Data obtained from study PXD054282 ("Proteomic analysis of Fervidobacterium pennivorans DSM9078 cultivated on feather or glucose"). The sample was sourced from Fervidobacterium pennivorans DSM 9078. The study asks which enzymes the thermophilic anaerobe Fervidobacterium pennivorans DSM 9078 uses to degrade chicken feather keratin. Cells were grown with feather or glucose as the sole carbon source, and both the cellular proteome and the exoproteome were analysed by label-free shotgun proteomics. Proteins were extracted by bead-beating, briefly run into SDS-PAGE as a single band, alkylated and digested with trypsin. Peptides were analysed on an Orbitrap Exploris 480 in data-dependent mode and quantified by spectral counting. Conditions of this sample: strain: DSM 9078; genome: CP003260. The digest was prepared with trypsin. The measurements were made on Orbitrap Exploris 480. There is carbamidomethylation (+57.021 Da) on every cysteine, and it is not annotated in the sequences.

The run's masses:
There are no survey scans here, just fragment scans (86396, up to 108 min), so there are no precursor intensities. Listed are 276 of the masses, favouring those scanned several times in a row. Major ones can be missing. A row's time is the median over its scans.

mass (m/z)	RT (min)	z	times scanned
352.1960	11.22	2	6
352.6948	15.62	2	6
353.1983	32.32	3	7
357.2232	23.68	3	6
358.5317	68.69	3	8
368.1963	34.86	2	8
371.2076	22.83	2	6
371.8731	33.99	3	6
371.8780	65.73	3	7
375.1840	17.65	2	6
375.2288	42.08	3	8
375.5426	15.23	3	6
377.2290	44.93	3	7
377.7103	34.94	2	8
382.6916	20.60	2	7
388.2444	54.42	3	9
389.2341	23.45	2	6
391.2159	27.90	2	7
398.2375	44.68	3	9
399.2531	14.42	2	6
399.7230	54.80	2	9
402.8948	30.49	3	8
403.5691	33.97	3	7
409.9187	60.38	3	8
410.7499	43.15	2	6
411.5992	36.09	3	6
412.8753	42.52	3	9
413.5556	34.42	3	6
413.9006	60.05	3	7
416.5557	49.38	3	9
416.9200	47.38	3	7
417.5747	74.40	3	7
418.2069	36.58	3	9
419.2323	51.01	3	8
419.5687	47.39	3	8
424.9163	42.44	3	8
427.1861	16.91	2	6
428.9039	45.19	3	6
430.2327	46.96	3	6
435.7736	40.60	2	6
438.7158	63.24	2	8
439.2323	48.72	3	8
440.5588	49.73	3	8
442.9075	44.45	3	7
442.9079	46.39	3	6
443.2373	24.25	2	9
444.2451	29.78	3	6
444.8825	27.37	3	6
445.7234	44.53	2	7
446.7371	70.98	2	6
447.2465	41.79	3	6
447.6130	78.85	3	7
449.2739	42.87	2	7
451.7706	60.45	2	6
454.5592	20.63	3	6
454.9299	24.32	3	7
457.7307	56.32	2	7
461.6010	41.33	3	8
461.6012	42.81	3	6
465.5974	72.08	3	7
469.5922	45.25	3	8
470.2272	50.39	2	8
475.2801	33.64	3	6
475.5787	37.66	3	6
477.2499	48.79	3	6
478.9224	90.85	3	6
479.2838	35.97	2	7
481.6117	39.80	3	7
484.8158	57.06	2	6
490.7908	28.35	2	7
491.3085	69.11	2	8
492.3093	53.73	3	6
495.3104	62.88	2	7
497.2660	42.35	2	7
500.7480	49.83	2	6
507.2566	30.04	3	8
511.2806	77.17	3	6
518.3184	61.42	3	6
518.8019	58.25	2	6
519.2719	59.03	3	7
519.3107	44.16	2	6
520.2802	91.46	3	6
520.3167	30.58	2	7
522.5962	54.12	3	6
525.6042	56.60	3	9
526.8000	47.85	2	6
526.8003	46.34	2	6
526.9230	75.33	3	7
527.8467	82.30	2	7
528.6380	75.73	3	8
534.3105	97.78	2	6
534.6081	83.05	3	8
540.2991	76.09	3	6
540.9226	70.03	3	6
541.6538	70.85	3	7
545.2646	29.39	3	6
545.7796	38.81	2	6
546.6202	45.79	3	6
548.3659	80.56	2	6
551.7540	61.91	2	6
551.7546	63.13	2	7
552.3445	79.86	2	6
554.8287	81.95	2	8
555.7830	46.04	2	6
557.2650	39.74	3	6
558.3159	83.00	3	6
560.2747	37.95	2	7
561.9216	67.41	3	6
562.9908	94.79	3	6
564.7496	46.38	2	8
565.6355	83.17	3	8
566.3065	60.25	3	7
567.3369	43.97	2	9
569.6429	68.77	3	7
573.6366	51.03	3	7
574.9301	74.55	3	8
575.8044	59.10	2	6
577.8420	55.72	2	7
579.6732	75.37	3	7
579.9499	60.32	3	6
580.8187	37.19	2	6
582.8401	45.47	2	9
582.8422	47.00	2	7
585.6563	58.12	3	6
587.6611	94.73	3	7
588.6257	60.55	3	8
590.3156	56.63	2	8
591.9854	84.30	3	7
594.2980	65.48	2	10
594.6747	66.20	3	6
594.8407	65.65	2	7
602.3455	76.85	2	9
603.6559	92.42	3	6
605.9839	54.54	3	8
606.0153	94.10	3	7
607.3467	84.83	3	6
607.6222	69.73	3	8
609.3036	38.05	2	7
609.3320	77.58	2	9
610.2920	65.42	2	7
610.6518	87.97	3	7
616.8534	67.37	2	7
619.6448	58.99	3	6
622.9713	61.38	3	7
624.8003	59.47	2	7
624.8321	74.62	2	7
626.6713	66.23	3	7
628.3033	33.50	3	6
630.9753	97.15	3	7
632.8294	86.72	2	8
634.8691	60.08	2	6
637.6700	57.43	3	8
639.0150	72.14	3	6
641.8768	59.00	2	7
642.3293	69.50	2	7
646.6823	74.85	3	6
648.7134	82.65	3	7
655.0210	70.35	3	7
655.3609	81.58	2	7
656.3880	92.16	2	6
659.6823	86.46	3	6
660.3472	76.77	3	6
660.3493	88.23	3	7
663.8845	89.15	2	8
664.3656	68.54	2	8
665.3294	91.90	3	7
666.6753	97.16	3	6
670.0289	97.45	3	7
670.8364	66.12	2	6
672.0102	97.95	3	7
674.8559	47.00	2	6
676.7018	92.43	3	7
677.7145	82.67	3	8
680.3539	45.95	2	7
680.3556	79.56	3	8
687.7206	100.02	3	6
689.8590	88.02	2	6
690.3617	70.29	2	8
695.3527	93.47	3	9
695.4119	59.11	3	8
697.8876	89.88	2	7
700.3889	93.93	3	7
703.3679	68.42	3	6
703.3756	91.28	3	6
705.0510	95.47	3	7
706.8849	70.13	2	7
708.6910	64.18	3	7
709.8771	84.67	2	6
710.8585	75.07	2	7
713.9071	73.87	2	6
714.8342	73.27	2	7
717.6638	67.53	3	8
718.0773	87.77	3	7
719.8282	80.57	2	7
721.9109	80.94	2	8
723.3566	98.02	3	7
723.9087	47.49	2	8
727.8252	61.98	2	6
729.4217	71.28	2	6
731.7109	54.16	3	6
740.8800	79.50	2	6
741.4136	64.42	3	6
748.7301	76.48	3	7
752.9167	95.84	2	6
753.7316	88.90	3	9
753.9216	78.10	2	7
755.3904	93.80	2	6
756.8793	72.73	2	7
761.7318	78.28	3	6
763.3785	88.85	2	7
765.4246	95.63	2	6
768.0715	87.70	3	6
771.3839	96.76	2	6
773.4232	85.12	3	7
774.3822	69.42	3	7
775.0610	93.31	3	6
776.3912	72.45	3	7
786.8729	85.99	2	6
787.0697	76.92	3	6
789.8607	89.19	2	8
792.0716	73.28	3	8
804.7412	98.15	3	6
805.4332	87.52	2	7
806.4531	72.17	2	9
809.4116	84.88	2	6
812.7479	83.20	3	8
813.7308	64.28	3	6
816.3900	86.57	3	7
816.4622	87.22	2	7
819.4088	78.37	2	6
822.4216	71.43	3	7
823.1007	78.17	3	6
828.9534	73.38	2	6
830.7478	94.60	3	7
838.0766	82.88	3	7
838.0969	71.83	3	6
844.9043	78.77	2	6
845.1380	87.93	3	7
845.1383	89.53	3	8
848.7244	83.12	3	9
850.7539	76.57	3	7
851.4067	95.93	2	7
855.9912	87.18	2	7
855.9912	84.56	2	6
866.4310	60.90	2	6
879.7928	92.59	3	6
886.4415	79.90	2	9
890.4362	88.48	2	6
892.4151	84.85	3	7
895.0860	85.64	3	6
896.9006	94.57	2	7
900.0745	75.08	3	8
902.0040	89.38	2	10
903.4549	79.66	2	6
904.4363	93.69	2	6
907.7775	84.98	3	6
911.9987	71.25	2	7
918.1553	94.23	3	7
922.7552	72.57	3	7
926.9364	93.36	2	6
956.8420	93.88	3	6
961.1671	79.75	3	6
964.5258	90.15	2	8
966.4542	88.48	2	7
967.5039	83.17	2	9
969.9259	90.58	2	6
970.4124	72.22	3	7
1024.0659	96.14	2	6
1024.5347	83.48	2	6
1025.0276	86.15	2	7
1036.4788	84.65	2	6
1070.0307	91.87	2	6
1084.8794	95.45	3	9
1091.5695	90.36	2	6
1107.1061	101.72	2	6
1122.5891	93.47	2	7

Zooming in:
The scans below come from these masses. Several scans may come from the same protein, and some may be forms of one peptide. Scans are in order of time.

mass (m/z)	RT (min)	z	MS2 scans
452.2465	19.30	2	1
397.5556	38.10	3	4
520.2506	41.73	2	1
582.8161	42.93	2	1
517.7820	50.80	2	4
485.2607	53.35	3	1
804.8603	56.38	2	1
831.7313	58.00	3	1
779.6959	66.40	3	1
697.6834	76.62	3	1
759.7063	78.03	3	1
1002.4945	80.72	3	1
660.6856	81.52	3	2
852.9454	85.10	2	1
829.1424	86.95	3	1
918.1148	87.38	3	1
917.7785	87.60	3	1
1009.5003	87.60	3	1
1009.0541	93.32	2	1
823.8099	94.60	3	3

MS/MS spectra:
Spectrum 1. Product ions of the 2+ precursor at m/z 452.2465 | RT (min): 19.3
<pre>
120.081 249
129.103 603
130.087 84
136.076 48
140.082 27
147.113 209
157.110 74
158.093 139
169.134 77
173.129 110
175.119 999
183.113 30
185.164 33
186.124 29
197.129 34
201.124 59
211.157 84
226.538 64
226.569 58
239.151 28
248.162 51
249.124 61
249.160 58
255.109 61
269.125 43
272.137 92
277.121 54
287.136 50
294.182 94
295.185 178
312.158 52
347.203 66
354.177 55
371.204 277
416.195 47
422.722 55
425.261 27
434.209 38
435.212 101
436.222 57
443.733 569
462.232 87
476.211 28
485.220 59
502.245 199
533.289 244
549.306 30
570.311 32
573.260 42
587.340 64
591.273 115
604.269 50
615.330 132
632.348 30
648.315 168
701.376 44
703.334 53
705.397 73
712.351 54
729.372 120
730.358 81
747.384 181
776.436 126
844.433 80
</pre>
Matched peaks: 175.119 [y1 +R], 533.289 [y4 +MIN], 648.315 [y5 +D], 747.384 [y6 +V], 371.204 [b3 +RVD], 502.245 [b4 +M], 615.330 [b5 +I], 729.372 [b6 +N], 157.110 [y1-H2O], 158.093 [y1-NH3], 272.137 [y2-NH3], 730.358 [y6-NH3], 239.151 [b2-NH3], 354.177 [b3-NH3], 485.220 [b4-NH3], 712.351 [b6-NH3], 701.376 [a6], 443.733 [precursor-NH3^2+]
Match: RVDMINR
Probability: 99%
Source protein: Nucleotide sugar dehydrogenase (Ferpe_0090, H9U9Q9)

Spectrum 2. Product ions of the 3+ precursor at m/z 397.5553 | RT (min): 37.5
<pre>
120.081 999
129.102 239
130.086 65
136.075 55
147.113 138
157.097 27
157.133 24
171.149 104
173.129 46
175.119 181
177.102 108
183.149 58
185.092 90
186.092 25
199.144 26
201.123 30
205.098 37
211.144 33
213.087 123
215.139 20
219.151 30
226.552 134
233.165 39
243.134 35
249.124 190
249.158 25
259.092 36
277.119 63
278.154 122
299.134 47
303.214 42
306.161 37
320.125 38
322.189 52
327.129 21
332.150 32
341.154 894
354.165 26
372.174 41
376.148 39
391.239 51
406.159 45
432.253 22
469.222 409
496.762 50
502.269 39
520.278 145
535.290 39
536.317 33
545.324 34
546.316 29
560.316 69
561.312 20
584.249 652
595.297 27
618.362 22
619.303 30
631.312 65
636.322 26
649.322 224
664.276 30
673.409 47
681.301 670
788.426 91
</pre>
Matched peaks: 175.119 [y1 +R], 303.214 [y2 +K], 432.253 [y3 +E], 560.316 [y4 +Q], 788.426 [y6 +DI], 496.762 [y8^2+ +GF], 199.144 [b2 +VV], 171.149 [a2], 320.125 [internal-GFD], 120.081 [imm F]
Match: VVGFDIQEKR
Probability: 99%
Source protein: Nucleotide sugar dehydrogenase (Ferpe_0090, H9U9Q9)

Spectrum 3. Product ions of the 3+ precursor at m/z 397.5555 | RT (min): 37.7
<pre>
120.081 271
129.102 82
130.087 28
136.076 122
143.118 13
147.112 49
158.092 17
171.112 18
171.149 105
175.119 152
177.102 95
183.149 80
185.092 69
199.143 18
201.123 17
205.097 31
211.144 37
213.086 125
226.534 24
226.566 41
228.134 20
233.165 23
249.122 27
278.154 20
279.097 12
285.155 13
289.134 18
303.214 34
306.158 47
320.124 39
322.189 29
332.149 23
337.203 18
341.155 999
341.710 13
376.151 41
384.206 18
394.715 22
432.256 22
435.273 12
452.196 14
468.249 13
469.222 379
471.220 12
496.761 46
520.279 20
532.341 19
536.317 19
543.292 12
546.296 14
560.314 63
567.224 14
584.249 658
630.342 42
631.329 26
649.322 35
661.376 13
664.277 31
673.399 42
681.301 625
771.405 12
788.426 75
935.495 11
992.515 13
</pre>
The same precursor as scan 2 and at about the same time. Recurring here: that scan's b2, y1, y2, y3, y4, y6 and y8^2+.
Matched peaks: 175.119 [y1 +R], 303.214 [y2 +K], 432.256 [y3 +E], 560.314 [y4 +Q], 673.399 [y5 +I], 337.203 [y5^2+], 788.426 [y6 +D], 394.715 [y6^2+], 935.495 [y7 +F], 468.249 [y7^2+], 992.515 [y8 +G], 496.761 [y8^2+], 546.296 [y9^2+ +V], 199.143 [b2 +VV], 158.092 [y1-NH3], 543.292 [y4-NH3], 771.405 [y6-NH3], 171.149 [a2], 120.081 [imm F]
Match: VVGFDIQEKR
Probability: 99%
Source protein: Nucleotide sugar dehydrogenase (Ferpe_0090, H9U9Q9)

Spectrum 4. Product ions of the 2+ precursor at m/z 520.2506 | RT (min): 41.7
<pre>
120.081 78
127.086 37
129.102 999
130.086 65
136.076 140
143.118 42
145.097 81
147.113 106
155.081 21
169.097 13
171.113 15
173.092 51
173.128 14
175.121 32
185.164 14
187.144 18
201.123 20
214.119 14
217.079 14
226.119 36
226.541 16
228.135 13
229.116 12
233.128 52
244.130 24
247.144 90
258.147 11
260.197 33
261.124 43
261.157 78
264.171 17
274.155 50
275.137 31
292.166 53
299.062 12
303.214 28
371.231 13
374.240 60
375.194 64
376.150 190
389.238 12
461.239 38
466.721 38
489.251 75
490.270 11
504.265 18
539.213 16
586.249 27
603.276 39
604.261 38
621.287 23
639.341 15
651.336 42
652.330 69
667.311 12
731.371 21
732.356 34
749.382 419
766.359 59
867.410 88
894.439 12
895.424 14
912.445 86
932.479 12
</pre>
Matched peaks: 147.113 [y1 +K], 260.197 [y2 +L], 389.238 [y3 +E], 504.265 [y4 +D], 651.336 [y5 +F], 766.359 [y6 +D], 867.410 [y7 +T], 173.092 [b2 +AT], 129.102 [y1-H2O], 130.086 [y1-NH3], 371.231 [y3-H2O], 155.081 [b2-H2O], 145.097 [a2], 120.081 [imm F]
Match: ATTDFDELK
Probability: 99%
Source protein: Nucleotide sugar dehydrogenase (Ferpe_0090, H9U9Q9)

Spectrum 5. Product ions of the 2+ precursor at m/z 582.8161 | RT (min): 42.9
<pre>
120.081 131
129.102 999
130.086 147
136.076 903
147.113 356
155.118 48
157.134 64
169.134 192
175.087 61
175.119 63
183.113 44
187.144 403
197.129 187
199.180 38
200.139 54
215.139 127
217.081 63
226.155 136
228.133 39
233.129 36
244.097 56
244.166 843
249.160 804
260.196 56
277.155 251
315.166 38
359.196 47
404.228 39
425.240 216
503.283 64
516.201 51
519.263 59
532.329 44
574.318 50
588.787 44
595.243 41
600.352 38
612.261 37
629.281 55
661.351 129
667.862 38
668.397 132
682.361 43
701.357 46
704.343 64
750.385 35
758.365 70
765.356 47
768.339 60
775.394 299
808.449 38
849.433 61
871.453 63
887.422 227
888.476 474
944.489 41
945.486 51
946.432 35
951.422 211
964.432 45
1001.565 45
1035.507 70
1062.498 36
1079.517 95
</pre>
Matched peaks: 147.113 [y1 +K], 260.196 [y2 +I], 503.283 [y4 +NE], 574.318 [y5 +A], 661.351 [y6 +S], 775.394 [y7 +N], 888.476 [y8 +I], 1001.565 [y9 +I], 277.155 [b2 +YI], 129.102 [y1-H2O], 130.086 [y1-NH3], 758.365 [y7-NH3], 871.453 [y8-NH3], 887.422 [b8-H2O], 249.160 [a2], 200.139 [internal-IN-CO], 228.133 [internal-IN], 315.166 [internal-INS], 136.076 [imm Y]
Match: YIINSANEIK
Probability: 99%
Source protein: Nucleotide sugar dehydrogenase (Ferpe_0090, H9U9Q9)

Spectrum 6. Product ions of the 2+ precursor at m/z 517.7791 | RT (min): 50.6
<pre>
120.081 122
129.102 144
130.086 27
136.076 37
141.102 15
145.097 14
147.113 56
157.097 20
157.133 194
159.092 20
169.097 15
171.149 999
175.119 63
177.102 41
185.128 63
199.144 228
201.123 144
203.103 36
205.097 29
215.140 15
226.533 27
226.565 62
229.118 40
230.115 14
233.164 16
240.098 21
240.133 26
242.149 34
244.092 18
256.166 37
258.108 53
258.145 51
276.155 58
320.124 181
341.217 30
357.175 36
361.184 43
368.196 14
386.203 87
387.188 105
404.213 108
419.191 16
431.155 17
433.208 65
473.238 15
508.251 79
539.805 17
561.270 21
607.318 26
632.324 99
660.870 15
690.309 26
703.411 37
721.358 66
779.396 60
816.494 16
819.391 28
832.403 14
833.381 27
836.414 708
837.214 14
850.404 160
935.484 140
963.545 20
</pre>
Against scan 2, the neutral mass is about 156.10 Da lighter. The peaks in common include scan 2's b2. Shifted by that mass: scan 2's y2 to 147.113 (y1 here), y3 to 276.155 (y2 here), y4 to 404.213 (y3 here), y6 to 632.324 (y5 here).
Matched peaks: 147.113 [y1 +K], 276.155 [y2 +E], 404.213 [y3 +Q], 632.324 [y5 +DI], 779.396 [y6 +F], 836.414 [y7 +G], 935.484 [y8 +V], 199.144 [b2 +VV], 256.166 [b3 +G], 129.102 [y1-H2O], 130.086 [y1-NH3], 258.145 [y2-H2O], 386.203 [y3-H2O], 387.188 [y3-NH3], 819.391 [y7-NH3], 171.149 [a2], 157.097 [internal-VG], 177.102 [internal-GF-CO], 201.123 [internal-DI-CO], 205.097 [internal-GF], 229.118 [internal-DI], 230.115 [internal-QE-CO], 240.098 [internal-QE-H2O], 242.149 [internal-IQ], 258.108 [internal-QE], 320.124 [internal-GFD], 357.175 [internal-DIQ], 419.191 [internal-VGFD], 433.208 [internal-GFDI], 120.081 [imm F]
Match: VVGFDIQEK
Probability: 99%
Source protein: Nucleotide sugar dehydrogenase (Ferpe_0090, H9U9Q9)
Further peaks fit a co-eluting peptide: AIENVFGER [z=2] - 175.119 [y1], 185.128 [b2], 361.184 [y3], 508.251 [y4], 607.318 [y5], 721.358 [y6], 850.404 [y7]

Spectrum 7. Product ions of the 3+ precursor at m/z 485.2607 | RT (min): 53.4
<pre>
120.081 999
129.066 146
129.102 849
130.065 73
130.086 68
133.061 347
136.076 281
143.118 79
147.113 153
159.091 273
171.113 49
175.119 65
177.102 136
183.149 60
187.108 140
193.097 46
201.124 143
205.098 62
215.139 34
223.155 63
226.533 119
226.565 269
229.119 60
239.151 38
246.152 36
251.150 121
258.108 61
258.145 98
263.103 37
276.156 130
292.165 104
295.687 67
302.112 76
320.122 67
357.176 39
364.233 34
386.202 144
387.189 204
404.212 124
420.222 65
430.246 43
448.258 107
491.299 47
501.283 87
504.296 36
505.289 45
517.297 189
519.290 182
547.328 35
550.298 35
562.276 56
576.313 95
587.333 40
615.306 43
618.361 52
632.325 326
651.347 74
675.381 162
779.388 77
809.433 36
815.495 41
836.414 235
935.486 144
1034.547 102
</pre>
Relative to scan 6, this peptide measures about 419.22 Da heavier. The peaks in common include that scan's y1, y2, y3, y5, y6, y7 and y8. Shifted by that mass: that scan's b2 to 618.361 (b6 here), b3 to 675.381 (b7 here).
Matched peaks: 147.113 [y1 +K], 276.156 [y2 +E], 404.212 [y3 +Q], 517.297 [y4 +I], 632.325 [y5 +D], 779.388 [y6 +F], 836.414 [y7 +G], 935.486 [y8 +V], 1034.547 [y9 +V], 129.066 [b2 +AG], 420.222 [b4 +YK], 519.290 [b5 +V], 618.361 [b6 +V], 675.381 [b7 +G], 129.102 [y1-H2O], 130.086 [y1-NH3], 258.145 [y2-H2O], 386.202 [y3-H2O], 387.189 [y3-NH3], 501.283 [b5-H2O], 491.299 [a5], 177.102 [internal-GF-CO], 201.124 [internal-DI-CO], 205.098 [internal-GF], 229.119 [internal-DI], 258.108 [internal-QE], 263.103 [internal-FD], 292.165 [internal-YK], 320.122 [internal-GFD], 357.176 [internal-DIQ], 448.258 [internal-GYKV], 120.081 [imm F], 136.076 [imm Y]
Match: AGYKVVGFDIQEK
Probability: 99%
Source protein: Nucleotide sugar dehydrogenase (Ferpe_0090, H9U9Q9)

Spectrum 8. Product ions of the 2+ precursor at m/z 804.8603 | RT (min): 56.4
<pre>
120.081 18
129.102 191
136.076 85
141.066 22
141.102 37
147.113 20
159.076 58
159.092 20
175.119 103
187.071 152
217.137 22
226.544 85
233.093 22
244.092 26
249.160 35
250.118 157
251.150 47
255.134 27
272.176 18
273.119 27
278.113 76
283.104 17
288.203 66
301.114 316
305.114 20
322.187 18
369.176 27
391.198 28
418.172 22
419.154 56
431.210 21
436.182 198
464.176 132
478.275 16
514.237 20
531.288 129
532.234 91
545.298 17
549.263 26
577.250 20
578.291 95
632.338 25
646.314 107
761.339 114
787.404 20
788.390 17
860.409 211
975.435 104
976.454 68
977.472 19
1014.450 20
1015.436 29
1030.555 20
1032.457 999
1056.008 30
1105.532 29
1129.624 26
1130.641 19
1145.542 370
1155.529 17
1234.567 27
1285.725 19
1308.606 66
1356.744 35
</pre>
Matched peaks: 175.119 [y1 +R], 288.203 [y2 +L], 531.288 [y4 +NE], 646.314 [y5 +D], 761.339 [y6 +D], 860.409 [y7 +V], 975.435 [y8 +D], 1032.457 [y9 +G], 1145.542 [y10 +I], 1308.606 [y11 +Y], 187.071 [b2 +GE], 301.114 [b3 +N], 464.176 [b4 +Y], 1014.450 [y9-H2O], 1015.436 [y9-NH3], 283.104 [b3-H2O], 159.076 [a2], 273.119 [a3], 436.182 [a4], 244.092 [internal-EN], 250.118 [internal-NY-CO], 278.113 [internal-NY], 391.198 [internal-NYI], 136.076 [imm Y]
Match: GENYIGDVDDNELR
Probability: 99%
Source protein: Nucleotide sugar dehydrogenase (Ferpe_0090, H9U9Q9)

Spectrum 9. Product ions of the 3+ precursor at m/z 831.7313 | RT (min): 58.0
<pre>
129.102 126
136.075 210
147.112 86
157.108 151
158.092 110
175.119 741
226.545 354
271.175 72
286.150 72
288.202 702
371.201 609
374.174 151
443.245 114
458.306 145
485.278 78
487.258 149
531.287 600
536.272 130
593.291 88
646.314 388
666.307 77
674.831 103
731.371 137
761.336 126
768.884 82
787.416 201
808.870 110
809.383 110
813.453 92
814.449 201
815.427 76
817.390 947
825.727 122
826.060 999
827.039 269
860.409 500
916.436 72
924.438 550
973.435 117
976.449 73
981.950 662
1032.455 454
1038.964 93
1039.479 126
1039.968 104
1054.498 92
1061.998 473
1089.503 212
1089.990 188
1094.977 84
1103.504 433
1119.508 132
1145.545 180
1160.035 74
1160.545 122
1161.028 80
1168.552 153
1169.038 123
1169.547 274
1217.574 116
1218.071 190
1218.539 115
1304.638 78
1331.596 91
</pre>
Compared with scan 8, this peptide measures about 884.47 Da heavier. Shared peaks include scan 8's y1, y2, y4, y5, y6, y7, y9 and y10.
Matched peaks: 175.119 [y1 +R], 288.202 [y2 +L], 531.287 [y4 +NE], 646.314 [y5 +D], 761.336 [y6 +D], 860.409 [y7 +V], 1032.455 [y9 +GD], 1145.545 [y10 +I], 1061.998 [y18^2+], 1119.508 [y19^2+ +D], 1169.038 [y20^2+ +V], 371.201 [b3 +RVD], 536.272 [b9^2+], 593.291 [b10^2+ +N], 674.831 [b11^2+ +Y], 731.371 [b12^2+ +I], 817.390 [b14^2+ +GD], 924.438 [b16^2+ +VD], 981.950 [b17^2+ +D], 1038.964 [b18^2+ +N], 1103.504 [b19^2+ +E], 1160.035 [b20^2+ +L], 157.108 [y1-H2O], 158.092 [y1-NH3], 271.175 [y2-NH3], 1054.498 [b9-NH3], 1168.552 [b10-NH3], 666.307 [b11-NH3^2+], 808.870 [b14-NH3^2+], 973.435 [b17-NH3^2+], 1094.977 [b19-NH3^2+], 825.727 [precursor-H2O^3+], 826.060 [precursor-NH3^3+], 136.075 [imm Y], 1160.545 [b20^2+ isotope], 1169.547 [y20^2+ isotope]
Match: RVDMINRGENYIGDVDDNELR
Probability: 99%
Source protein: Nucleotide sugar dehydrogenase (Ferpe_0090, H9U9Q9)

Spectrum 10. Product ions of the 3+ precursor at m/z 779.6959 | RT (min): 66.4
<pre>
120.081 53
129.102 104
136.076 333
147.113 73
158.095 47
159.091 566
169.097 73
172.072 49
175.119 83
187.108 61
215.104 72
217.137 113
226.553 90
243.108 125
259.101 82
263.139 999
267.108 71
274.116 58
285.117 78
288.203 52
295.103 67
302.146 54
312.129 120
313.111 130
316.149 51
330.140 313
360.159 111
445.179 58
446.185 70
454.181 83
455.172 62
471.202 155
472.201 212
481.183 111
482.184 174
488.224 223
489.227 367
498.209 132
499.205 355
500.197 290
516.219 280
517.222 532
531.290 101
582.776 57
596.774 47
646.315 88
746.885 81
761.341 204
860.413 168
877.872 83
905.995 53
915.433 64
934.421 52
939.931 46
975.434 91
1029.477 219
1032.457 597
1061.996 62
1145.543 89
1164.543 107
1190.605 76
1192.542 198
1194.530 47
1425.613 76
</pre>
Compared with scan 9, this peptide measures about 156.11 Da lighter. Recurring here: scan 9's y2, y4, y5, y6, y7, y9, y10 and y18^2+. Moved by the same mass, divided by the ion's charge: scan 9's b11^2+ to 596.774 (b10^2+ here).
Matched peaks: 175.119 [y1 +R], 288.203 [y2 +L], 531.290 [y4 +NE], 646.315 [y5 +D], 761.341 [y6 +D], 860.413 [y7 +V], 975.434 [y8 +D], 488.224 [y8^2+], 1032.457 [y9 +G], 1145.543 [y10 +I], 939.931 [y16^2+], 1061.996 [y18^2+ +MI], 215.104 [b2 +VD], 915.433 [b8], 1029.477 [b9 +N], 1192.542 [b10 +Y], 596.774 [b10^2+], 187.108 [a2], 1164.543 [a10], 360.159 [internal-DMI], 472.201 [internal-DNEL], 136.076 [imm Y]
Match: VDMINRGENYIGDVDDNELR
Probability: 99%
Source protein: Nucleotide sugar dehydrogenase (Ferpe_0090, H9U9Q9)

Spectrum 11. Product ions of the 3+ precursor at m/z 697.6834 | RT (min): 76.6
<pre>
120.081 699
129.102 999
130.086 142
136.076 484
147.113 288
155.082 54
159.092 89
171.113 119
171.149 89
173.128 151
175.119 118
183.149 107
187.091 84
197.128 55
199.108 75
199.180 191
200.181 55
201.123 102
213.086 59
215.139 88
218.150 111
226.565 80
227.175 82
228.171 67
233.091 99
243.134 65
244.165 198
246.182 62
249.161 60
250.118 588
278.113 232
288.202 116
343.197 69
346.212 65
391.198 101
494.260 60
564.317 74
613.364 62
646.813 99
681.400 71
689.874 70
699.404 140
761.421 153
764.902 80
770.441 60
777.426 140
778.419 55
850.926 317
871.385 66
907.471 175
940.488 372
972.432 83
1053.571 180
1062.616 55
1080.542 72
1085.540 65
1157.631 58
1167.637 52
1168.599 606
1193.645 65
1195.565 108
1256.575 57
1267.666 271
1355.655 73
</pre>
Matched peaks: 147.113 [y1 +K], 218.150 [y2 +A], 346.212 [y3 +Q], 764.902 [y13^2+], 850.926 [y15^2+ +GD], 907.471 [y16^2+ +I], 278.113 [b2 +NY], 391.198 [b3 +I], 129.102 [y1-H2O], 130.086 [y1-NH3], 201.123 [y2-NH3], 250.118 [a2], 136.076 [imm Y]
Match: NYIGDVDDNELRELVQAK
Probability: 90%
Source protein: Nucleotide sugar dehydrogenase (Ferpe_0090, H9U9Q9)

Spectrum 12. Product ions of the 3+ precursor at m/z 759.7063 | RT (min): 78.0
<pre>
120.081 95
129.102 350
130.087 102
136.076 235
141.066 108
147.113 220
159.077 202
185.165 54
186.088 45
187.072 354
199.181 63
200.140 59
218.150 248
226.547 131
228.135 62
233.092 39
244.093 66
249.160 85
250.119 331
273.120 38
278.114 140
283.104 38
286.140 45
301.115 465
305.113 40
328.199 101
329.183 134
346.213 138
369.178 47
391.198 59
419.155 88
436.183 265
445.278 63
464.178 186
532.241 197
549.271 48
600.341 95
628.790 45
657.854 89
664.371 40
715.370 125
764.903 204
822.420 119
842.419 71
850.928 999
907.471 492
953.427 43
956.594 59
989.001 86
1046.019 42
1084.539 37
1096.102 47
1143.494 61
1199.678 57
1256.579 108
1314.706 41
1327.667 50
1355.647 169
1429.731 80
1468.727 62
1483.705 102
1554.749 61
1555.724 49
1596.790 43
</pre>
Against scan 11, this peptide measures about 186.07 Da heavier. Recurring here: that scan's y1, y2, y3, y13^2+, y15^2+ and y16^2+. Shifted by that mass: scan 11's b2 to 464.178 (b4 here).
Matched peaks: 147.113 [y1 +K], 218.150 [y2 +A], 346.213 [y3 +Q], 445.278 [y4 +V], 956.594 [y8], 1199.678 [y10 +NE], 600.341 [y10^2+], 1314.706 [y11 +D], 657.854 [y11^2+], 1429.731 [y12 +D], 715.370 [y12^2+], 764.903 [y13^2+ +V], 822.420 [y14^2+ +D], 850.928 [y15^2+ +G], 907.471 [y16^2+ +I], 989.001 [y17^2+ +Y], 1046.019 [y18^2+ +N], 187.072 [b2 +GE], 301.115 [b3 +N], 464.178 [b4 +Y], 129.102 [y1-H2O], 130.087 [y1-NH3], 200.140 [y2-H2O], 328.199 [y3-H2O], 329.183 [y3-NH3], 842.419 [y15-NH3^2+], 283.104 [b3-H2O], 159.077 [a2], 273.120 [a3], 436.183 [a4], 228.135 [internal-VQ], 244.093 [internal-EN], 250.119 [internal-NY-CO], 278.114 [internal-NY], 286.140 [internal-IGD], 391.198 [internal-NYI], 136.076 [imm Y]
Match: GENYIGDVDDNELRELVQAK
Probability: 99%
Source protein: Nucleotide sugar dehydrogenase (Ferpe_0090, H9U9Q9)

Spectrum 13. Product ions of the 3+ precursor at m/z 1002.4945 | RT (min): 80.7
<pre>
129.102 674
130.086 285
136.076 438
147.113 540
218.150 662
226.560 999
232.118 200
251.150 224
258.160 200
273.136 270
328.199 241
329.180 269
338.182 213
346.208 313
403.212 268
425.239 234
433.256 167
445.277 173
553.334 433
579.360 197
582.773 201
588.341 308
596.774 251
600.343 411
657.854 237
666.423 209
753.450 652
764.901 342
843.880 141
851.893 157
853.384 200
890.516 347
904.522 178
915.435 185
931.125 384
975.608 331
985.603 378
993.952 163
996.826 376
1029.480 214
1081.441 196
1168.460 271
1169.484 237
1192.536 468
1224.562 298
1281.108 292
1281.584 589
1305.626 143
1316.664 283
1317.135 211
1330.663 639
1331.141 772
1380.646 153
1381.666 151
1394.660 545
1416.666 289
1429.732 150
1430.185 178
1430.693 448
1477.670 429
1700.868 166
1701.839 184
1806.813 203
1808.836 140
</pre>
Relative to scan 10, the neutral mass is about 668.40 Da heavier. Recurring here: that scan's b8, b9, b10 and b10^2+. Moved by the same mass: scan 10's y6 to 1429.732 (y12 here).
Matched peaks: 147.113 [y1 +K], 218.150 [y2 +A], 346.208 [y3 +Q], 445.277 [y4 +V], 600.343 [y10^2+], 657.854 [y11^2+ +D], 1429.732 [y12 +D], 764.901 [y13^2+ +V], 1330.663 [y23^2+], 931.125 [y24^3+ +M], 915.435 [b8], 1029.480 [b9 +N], 1192.536 [b10 +Y], 596.774 [b10^2+], 1305.626 [b11 +I], 1477.670 [b13 +GD], 1806.813 [b16 +VDD], 1224.562 [b21^2+], 1281.108 [b22^2+ +L], 1394.660 [b24^2+ +VQ], 1430.185 [b25^2+ +A], 129.102 [y1-H2O], 130.086 [y1-NH3], 328.199 [y3-H2O], 329.180 [y3-NH3], 996.826 [precursor-NH3^3+], 136.076 [imm Y], 1430.693 [b25^2+ isotope]
Match: VDMINRGENYIGDVDDNELRELVQAK
Probability: 99%
Source protein: Nucleotide sugar dehydrogenase (Ferpe_0090, H9U9Q9)

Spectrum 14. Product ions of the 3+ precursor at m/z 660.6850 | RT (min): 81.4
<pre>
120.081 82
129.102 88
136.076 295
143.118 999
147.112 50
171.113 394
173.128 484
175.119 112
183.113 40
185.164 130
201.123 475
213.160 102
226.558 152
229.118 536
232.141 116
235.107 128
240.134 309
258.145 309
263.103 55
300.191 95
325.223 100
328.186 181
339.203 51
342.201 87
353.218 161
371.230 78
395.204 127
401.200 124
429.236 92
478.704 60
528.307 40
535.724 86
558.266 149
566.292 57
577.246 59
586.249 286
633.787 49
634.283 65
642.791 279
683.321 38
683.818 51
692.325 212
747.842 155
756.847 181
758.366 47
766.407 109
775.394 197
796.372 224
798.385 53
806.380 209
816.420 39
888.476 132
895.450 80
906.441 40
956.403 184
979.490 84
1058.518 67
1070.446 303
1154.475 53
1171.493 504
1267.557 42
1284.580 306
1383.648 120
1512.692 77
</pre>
Relative to scan 5, the neutral mass is about 815.42 Da heavier. The peaks in common include scan 5's y1, y7 and y8.
Matched peaks: 147.112 [y1 +K], 775.394 [y7], 888.476 [y8 +I], 816.420 [b7], 979.490 [b8 +Y], 129.102 [y1-H2O], 371.230 [y3-H2O], 758.366 [y7-NH3], 120.081 [imm F], 136.076 [imm Y]
Match: FKQPDLSYIINSANEIK
Probability: 90%
Source protein: Nucleotide sugar dehydrogenase (Ferpe_0090, H9U9Q9)
Further peaks fit a co-eluting peptide: GISIVEVLTNCHTYYGR [z=3] - 171.113 [b2], 175.119 [y1], 232.141 [y2], 258.145 [b3], 395.204 [y3], 558.266 [y4], 796.372 [y6], 956.403 [y7], 1070.446 [y8], 1171.493 [y9], 1284.580 [y10], 1383.648 [y11], 1512.692 [y12]

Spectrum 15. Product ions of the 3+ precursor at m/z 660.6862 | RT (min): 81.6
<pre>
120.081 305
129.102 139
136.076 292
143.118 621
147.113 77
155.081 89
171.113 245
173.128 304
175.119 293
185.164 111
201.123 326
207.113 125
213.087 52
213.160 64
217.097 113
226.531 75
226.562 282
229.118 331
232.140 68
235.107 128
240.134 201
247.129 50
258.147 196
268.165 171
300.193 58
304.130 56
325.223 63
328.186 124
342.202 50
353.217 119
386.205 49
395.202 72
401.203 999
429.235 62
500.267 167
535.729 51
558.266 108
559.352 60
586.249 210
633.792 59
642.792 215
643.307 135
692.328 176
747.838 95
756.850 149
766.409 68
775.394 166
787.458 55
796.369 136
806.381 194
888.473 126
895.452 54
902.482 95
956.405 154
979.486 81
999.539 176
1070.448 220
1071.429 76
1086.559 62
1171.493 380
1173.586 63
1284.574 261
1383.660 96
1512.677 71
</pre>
The same precursor as scan 14 and at about the same time. The peaks in common include that scan's b8, y1, y7 and y8.
Matched peaks: 147.113 [y1 +K], 775.394 [y7], 888.473 [y8 +I], 979.486 [b8], 129.102 [y1-H2O], 120.081 [imm F], 136.076 [imm Y]
Match: FKQPDLSYIINSANEIK
Probability: 90%
Source protein: Nucleotide sugar dehydrogenase (Ferpe_0090, H9U9Q9)
Further peaks fit a co-eluting peptide: GISIVEVLTNCHTYYGR [z=3] - 171.113 [b2], 175.119 [y1], 232.140 [y2], 395.202 [y3], 558.266 [y4], 796.369 [y6], 956.405 [y7], 1070.448 [y8], 1171.493 [y9], 1284.574 [y10]

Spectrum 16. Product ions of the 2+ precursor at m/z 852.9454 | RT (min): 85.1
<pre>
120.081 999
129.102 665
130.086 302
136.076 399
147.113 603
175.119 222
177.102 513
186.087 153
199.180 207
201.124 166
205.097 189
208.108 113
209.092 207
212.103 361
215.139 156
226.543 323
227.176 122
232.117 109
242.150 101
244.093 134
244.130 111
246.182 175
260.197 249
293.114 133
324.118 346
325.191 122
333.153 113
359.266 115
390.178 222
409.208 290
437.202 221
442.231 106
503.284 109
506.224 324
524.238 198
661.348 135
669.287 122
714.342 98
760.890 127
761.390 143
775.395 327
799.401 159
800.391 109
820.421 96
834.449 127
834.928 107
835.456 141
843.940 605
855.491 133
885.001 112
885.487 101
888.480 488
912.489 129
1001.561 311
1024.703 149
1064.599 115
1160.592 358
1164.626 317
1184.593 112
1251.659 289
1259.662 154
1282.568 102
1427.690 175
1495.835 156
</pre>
Relative to scan 14, the neutral mass is about 275.16 Da lighter. The peaks in common include scan 14's y1, y7 and y8.
Matched peaks: 147.113 [y1 +K], 260.197 [y2 +I], 503.284 [y4 +NE], 661.348 [y6 +SA], 775.395 [y7 +N], 888.480 [y8 +I], 1001.561 [y9 +I], 1164.626 [y10 +Y], 1251.659 [y11 +S], 129.102 [y1-H2O], 130.086 [y1-NH3], 208.108 [b2-H2O], 209.092 [b2-NH3], 324.118 [b3-NH3], 437.202 [b4-NH3], 524.238 [b5-NH3], 799.401 [b7-H2O], 912.489 [b8-H2O], 1184.593 [b11-H2O], 1427.690 [b13-H2O], 843.940 [precursor-H2O^2+], 186.087 [internal-AN], 199.180 [internal-II-CO], 201.124 [internal-LS], 227.176 [internal-II], 244.093 [internal-NE], 136.076 [imm Y]
Match: QPDLSYIINSANEIK
Probability: 99%
Source protein: Nucleotide sugar dehydrogenase (Ferpe_0090, H9U9Q9)

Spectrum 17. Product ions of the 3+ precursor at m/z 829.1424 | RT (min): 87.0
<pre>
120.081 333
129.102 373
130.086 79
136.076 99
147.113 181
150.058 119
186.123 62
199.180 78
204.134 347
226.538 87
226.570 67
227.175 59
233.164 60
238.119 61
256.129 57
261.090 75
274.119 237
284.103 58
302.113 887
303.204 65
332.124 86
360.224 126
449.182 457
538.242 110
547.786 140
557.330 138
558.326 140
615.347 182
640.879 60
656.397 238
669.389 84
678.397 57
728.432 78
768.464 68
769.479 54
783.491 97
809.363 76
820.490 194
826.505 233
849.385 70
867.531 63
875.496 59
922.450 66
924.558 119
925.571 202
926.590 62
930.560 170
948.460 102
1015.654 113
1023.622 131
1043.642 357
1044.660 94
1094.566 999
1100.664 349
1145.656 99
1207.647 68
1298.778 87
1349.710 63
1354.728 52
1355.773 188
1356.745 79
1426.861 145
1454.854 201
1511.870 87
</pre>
Matched peaks: 147.113 [y1 +K], 656.397 [y6], 769.479 [y7 +L], 826.505 [y8 +G], 925.571 [y9 +V], 1145.656 [y11 +GY], 1349.710 [y13 +GM(ox)], 227.175 [b2 +IL], 669.389 [b6], 768.464 [b7 +V], 867.531 [b8 +V], 924.558 [b9 +G], 1023.622 [b10 +V], 129.102 [y1-H2O], 130.086 [y1-NH3], 199.180 [a2], 136.076 [imm Y]
Match: ILNKEAVVGVIGM(ox)GYVGLPLAVEK
Probability: 99%
Source protein: Nucleotide sugar dehydrogenase (Ferpe_0090, H9U9Q9)

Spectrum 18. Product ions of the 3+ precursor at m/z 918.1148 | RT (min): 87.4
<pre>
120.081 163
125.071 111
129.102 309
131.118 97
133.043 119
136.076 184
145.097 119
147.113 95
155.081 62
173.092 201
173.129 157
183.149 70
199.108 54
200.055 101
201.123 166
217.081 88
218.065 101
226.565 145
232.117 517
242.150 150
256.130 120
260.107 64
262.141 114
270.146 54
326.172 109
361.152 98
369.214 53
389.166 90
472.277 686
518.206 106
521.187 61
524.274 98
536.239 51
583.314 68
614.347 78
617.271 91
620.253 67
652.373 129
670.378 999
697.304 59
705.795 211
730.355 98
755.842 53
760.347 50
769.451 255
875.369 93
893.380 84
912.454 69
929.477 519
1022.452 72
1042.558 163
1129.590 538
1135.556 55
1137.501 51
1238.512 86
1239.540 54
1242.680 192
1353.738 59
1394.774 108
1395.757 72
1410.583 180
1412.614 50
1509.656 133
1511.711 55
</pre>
Matched peaks: 147.113 [y1 +K], 262.141 [y2 +D], 472.277 [y4 +PL], 670.378 [y6 +PT], 769.451 [y7 +V], 929.477 [y8 +C], 1042.558 [y9 +I], 1129.590 [y10 +S], 1242.680 [y11 +I], 173.092 [b2 +AT], 389.166 [b4 +TD], 536.239 [b5 +F], 893.380 [b8 +DEL], 1410.583 [b12], 705.795 [b12^2+], 1509.656 [b13 +V], 129.102 [y1-H2O], 652.373 [y6-H2O], 912.454 [y8-NH3], 155.081 [b2-H2O], 256.130 [b3-H2O], 875.369 [b8-H2O], 145.097 [a2], 173.129 [internal-IS-CO], 199.108 [internal-PT], 201.123 [internal-IS], 217.081 [internal-TD], 260.107 [internal-CV], 326.172 [internal-PLD], 361.152 [internal-SIC], 518.206 [internal-KNCD], 524.274 [internal-PTPLD], 120.081 [imm F], 133.043 [imm C(cam)]
Match: ATTDFDELKNCDVISICVPTPLDK selected as M+1
Probability: 99%
Source protein: Nucleotide sugar dehydrogenase (Ferpe_0090, H9U9Q9)

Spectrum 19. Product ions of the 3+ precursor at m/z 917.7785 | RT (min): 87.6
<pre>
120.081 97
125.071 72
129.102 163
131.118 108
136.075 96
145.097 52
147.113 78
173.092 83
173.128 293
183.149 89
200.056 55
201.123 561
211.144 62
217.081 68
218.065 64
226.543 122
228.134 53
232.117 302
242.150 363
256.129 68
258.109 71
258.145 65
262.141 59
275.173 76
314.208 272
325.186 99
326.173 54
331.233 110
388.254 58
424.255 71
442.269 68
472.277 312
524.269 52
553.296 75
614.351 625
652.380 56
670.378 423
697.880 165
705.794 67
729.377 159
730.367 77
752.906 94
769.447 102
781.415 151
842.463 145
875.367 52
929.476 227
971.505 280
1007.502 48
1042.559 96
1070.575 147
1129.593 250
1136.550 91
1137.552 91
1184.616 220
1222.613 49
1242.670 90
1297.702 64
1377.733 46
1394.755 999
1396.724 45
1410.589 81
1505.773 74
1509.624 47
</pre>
Matched peaks: 147.113 [y1 +K], 262.141 [y2 +D], 472.277 [y4 +PL], 670.378 [y6 +PT], 769.447 [y7 +V], 929.476 [y8 +C], 1042.559 [y9 +I], 1129.593 [y10 +S], 1242.670 [y11 +I], 173.092 [b2 +AT], 1410.589 [b12], 705.794 [b12^2+], 129.102 [y1-H2O], 256.129 [b3-H2O], 875.367 [b8-H2O], 145.097 [a2], 314.208 [internal-ISI], 326.173 [internal-PLD], 524.269 [internal-PTPLD], 120.081 [imm F]
Match: ATTDFDELKNCDVISICVPTPLDK
Probability: 90%
Source protein: Nucleotide sugar dehydrogenase (Ferpe_0090, H9U9Q9)

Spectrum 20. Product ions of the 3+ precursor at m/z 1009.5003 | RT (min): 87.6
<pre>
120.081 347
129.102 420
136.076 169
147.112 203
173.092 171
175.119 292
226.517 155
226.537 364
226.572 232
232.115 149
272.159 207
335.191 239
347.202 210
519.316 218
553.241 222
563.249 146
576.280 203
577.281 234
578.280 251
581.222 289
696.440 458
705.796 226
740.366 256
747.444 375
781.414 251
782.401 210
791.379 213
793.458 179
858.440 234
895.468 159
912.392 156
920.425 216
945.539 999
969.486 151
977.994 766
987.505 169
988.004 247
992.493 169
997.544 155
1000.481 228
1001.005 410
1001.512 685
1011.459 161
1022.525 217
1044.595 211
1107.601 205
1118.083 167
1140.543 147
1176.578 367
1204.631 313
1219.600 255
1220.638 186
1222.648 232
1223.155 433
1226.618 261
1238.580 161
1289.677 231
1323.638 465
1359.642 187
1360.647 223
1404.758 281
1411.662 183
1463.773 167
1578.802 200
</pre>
Compared with scan 19, this peptide measures about 275.17 Da heavier. The peaks in common include that scan's b2, b12^2+ and y1. Moved by the same mass: scan 19's y4 to 747.444 (y6 here), y6 to 945.539 (y8 here), y7 to 1044.595 (y9 here), y8 to 1204.631 (y10 here), y10 to 1404.758 (y12 here).
Matched peaks: 147.112 [y1 +K], 747.444 [y6], 945.539 [y8 +PT], 1044.595 [y9 +V], 1204.631 [y10 +C], 1404.758 [y12 +SI], 173.092 [b2 +AT], 705.796 [b12^2+], 1140.543 [b20^2+], 129.102 [y1-H2O], 120.081 [imm F]
Match: ATTDFDELKNCDVISICVPTPLDKFK
Probability: 90%
Source protein: Nucleotide sugar dehydrogenase (Ferpe_0090, H9U9Q9)

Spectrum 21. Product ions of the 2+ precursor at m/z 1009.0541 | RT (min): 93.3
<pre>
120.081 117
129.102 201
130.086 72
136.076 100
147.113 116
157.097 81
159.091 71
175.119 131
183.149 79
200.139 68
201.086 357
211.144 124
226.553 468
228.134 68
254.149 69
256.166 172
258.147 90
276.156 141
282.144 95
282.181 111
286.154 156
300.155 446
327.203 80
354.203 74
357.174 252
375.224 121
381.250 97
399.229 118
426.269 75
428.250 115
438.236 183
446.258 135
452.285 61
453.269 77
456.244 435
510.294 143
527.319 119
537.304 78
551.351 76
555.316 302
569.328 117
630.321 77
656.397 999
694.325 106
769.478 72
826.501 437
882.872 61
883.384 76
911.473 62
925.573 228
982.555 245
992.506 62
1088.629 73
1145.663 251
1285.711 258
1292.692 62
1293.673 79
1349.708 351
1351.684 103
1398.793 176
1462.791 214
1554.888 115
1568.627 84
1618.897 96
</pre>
Compared with scan 17, this peptide measures about 468.31 Da lighter. Shared peaks include that scan's y1, y6, y7, y8, y9, y11 and y13. Moved by the same mass: that scan's b7 to 300.155 (b3 here), b8 to 399.229 (b4 here), b9 to 456.244 (b5 here), b10 to 555.316 (b6 here).
Matched peaks: 147.113 [y1 +K], 276.156 [y2 +E], 375.224 [y3 +V], 446.258 [y4 +A], 656.397 [y6 +PL], 769.478 [y7 +L], 826.501 [y8 +G], 925.573 [y9 +V], 1088.629 [y10 +Y], 1145.663 [y11 +G], 1292.692 [y12 +M(ox)], 1349.708 [y13 +G], 1462.791 [y14 +I], 1618.897 [y16 +GV], 201.086 [b2 +EA], 300.155 [b3 +V], 399.229 [b4 +V], 456.244 [b5 +G], 555.316 [b6 +V], 129.102 [y1-H2O], 130.086 [y1-NH3], 258.147 [y2-H2O], 428.250 [y4-H2O], 1285.711 [y13-CH4SO], 1398.793 [y14-CH4SO], 1554.888 [y16-CH4SO], 282.144 [b3-H2O], 438.236 [b5-H2O], 537.304 [b6-H2O], 911.473 [b10-H2O], 527.319 [a6], 157.097 [internal-VG], 183.149 [internal-LP-CO], 211.144 [internal-LP], 256.166 [internal-VVG], 282.181 [internal-PLA], 327.203 [internal-AVVG], 381.250 [internal-GLPL], 510.294 [internal-PLAVE], 136.076 [imm Y]
Match: EAVVGVIGM(ox)GYVGLPLAVEK
Probability: 99%
Source protein: Nucleotide sugar dehydrogenase (Ferpe_0090, H9U9Q9)

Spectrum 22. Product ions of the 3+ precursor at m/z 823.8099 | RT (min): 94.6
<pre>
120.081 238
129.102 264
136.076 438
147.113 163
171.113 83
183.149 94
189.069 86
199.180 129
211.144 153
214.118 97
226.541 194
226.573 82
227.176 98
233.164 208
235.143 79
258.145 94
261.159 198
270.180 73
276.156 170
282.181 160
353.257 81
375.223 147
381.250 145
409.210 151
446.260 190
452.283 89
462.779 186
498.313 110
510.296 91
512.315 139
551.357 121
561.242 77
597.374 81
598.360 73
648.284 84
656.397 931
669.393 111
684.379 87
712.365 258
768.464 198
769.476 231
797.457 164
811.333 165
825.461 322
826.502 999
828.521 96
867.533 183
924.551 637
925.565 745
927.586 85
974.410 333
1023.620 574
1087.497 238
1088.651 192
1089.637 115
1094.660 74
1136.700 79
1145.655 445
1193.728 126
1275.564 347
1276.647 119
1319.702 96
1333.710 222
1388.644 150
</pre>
Against scan 17, the neutral mass is about 16.00 Da lighter. Shared peaks include scan 17's b9, b10, y1, y6, y7, y8, y9 and y11. Shifted by that mass: scan 17's y13 to 1333.710.
Matched peaks: 147.113 [y1 +K], 276.156 [y2 +E], 375.223 [y3 +V], 446.260 [y4 +A], 656.397 [y6 +PL], 769.476 [y7 +L], 826.502 [y8 +G], 925.565 [y9 +V], 1145.655 [y11 +GY], 1333.710 [y13 +GM], 227.176 [b2 +IL], 598.360 [b5 +NKE], 669.393 [b6 +A], 768.464 [b7 +V], 867.533 [b8 +V], 924.551 [b9 +G], 462.779 [b9^2+], 1023.620 [b10 +V], 512.315 [b10^2+], 1136.700 [b11 +I], 1193.728 [b12 +G], 597.374 [b12^2+], 129.102 [y1-H2O], 258.145 [y2-H2O], 452.283 [b4-NH3], 199.180 [a2], 171.113 [internal-AV], 183.149 [internal-LP-CO], 189.069 [internal-GM], 211.144 [internal-LP], 270.180 [internal-AVV], 282.181 [internal-PLA], 381.250 [internal-GLPL], 510.296 [internal-PLAVE], 136.076 [imm Y]
Match: ILNKEAVVGVIGMGYVGLPLAVEK
Probability: 99%
Source protein: Nucleotide sugar dehydrogenase (Ferpe_0090, H9U9Q9)

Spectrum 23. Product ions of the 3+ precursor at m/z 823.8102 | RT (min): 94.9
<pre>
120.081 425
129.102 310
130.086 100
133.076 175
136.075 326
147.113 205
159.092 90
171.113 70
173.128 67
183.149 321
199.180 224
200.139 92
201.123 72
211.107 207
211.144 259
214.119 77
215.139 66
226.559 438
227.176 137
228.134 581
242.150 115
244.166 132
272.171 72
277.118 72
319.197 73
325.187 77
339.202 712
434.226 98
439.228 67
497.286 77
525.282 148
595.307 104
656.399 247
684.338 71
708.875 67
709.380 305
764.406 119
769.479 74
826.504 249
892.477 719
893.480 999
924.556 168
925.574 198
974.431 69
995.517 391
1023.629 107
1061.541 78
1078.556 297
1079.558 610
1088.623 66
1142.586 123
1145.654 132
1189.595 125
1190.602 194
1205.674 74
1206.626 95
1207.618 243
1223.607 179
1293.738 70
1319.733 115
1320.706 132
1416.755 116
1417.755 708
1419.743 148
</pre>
The same precursor as scan 22 and at about the same time. Shared peaks include scan 22's b9, b10, y1, y6, y7, y8, y9 and y11.
Matched peaks: 147.113 [y1 +K], 656.399 [y6], 769.479 [y7 +L], 826.504 [y8 +G], 925.574 [y9 +V], 1088.623 [y10 +Y], 1145.654 [y11 +G], 227.176 [b2 +IL], 924.556 [b9], 1023.629 [b10 +V], 129.102 [y1-H2O], 130.086 [y1-NH3], 764.406 [b15-NH3^2+], 199.180 [a2], 136.075 [imm Y]
Match: ILNKEAVVGVIGMGYVGLPLAVEK
Probability: 90%
Source protein: Nucleotide sugar dehydrogenase (Ferpe_0090, H9U9Q9)

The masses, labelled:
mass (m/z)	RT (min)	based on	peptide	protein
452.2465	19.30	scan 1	RVDMINR	Nucleotide sugar dehydrogenase (H9U9Q9)
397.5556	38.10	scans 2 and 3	VVGFDIQEKR	Nucleotide sugar dehydrogenase (H9U9Q9)
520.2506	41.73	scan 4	ATTDFDELK	Nucleotide sugar dehydrogenase (H9U9Q9)
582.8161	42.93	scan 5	YIINSANEIK	Nucleotide sugar dehydrogenase (H9U9Q9)
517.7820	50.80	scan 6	VVGFDIQEK	Nucleotide sugar dehydrogenase (H9U9Q9)
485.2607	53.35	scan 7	AGYKVVGFDIQEK	Nucleotide sugar dehydrogenase (H9U9Q9)
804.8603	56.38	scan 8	GENYIGDVDDNELR	Nucleotide sugar dehydrogenase (H9U9Q9)
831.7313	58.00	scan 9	RVDMINRGENYIGDVDDNELR	Nucleotide sugar dehydrogenase (H9U9Q9)
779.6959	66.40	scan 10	VDMINRGENYIGDVDDNELR	Nucleotide sugar dehydrogenase (H9U9Q9)
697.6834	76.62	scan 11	NYIGDVDDNELRELVQAK	Nucleotide sugar dehydrogenase (H9U9Q9)
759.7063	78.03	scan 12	GENYIGDVDDNELRELVQAK	Nucleotide sugar dehydrogenase (H9U9Q9)
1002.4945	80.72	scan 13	VDMINRGENYIGDVDDNELRELVQAK	Nucleotide sugar dehydrogenase (H9U9Q9)
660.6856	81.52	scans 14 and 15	FKQPDLSYIINSANEIK	Nucleotide sugar dehydrogenase (H9U9Q9)
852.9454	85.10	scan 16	QPDLSYIINSANEIK	Nucleotide sugar dehydrogenase (H9U9Q9)
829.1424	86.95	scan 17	ILNKEAVVGVIGM(ox)GYVGLPLAVEK	Nucleotide sugar dehydrogenase (H9U9Q9)
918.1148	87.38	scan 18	ATTDFDELKNCDVISICVPTPLDK selected as M+1	Nucleotide sugar dehydrogenase (H9U9Q9)
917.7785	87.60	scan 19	ATTDFDELKNCDVISICVPTPLDK	Nucleotide sugar dehydrogenase (H9U9Q9)
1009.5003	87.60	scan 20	ATTDFDELKNCDVISICVPTPLDKFK	Nucleotide sugar dehydrogenase (H9U9Q9)
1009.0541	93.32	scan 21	EAVVGVIGM(ox)GYVGLPLAVEK	Nucleotide sugar dehydrogenase (H9U9Q9)
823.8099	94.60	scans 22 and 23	ILNKEAVVGVIGMGYVGLPLAVEK	Nucleotide sugar dehydrogenase (H9U9Q9)

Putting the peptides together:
- Scans 1, 2, 3, 4, 5, 6, 7, 8, 9, 10, 11, 12, 13, 14, 15, 16, 17, 18, 19, 20, 21, 22 and 23: 18 peptides of Nucleotide sugar dehydrogenase (Ferpe_0090, H9U9Q9). These scans cover residues 7-30, 33-72 and 76-116 of its 432 residues.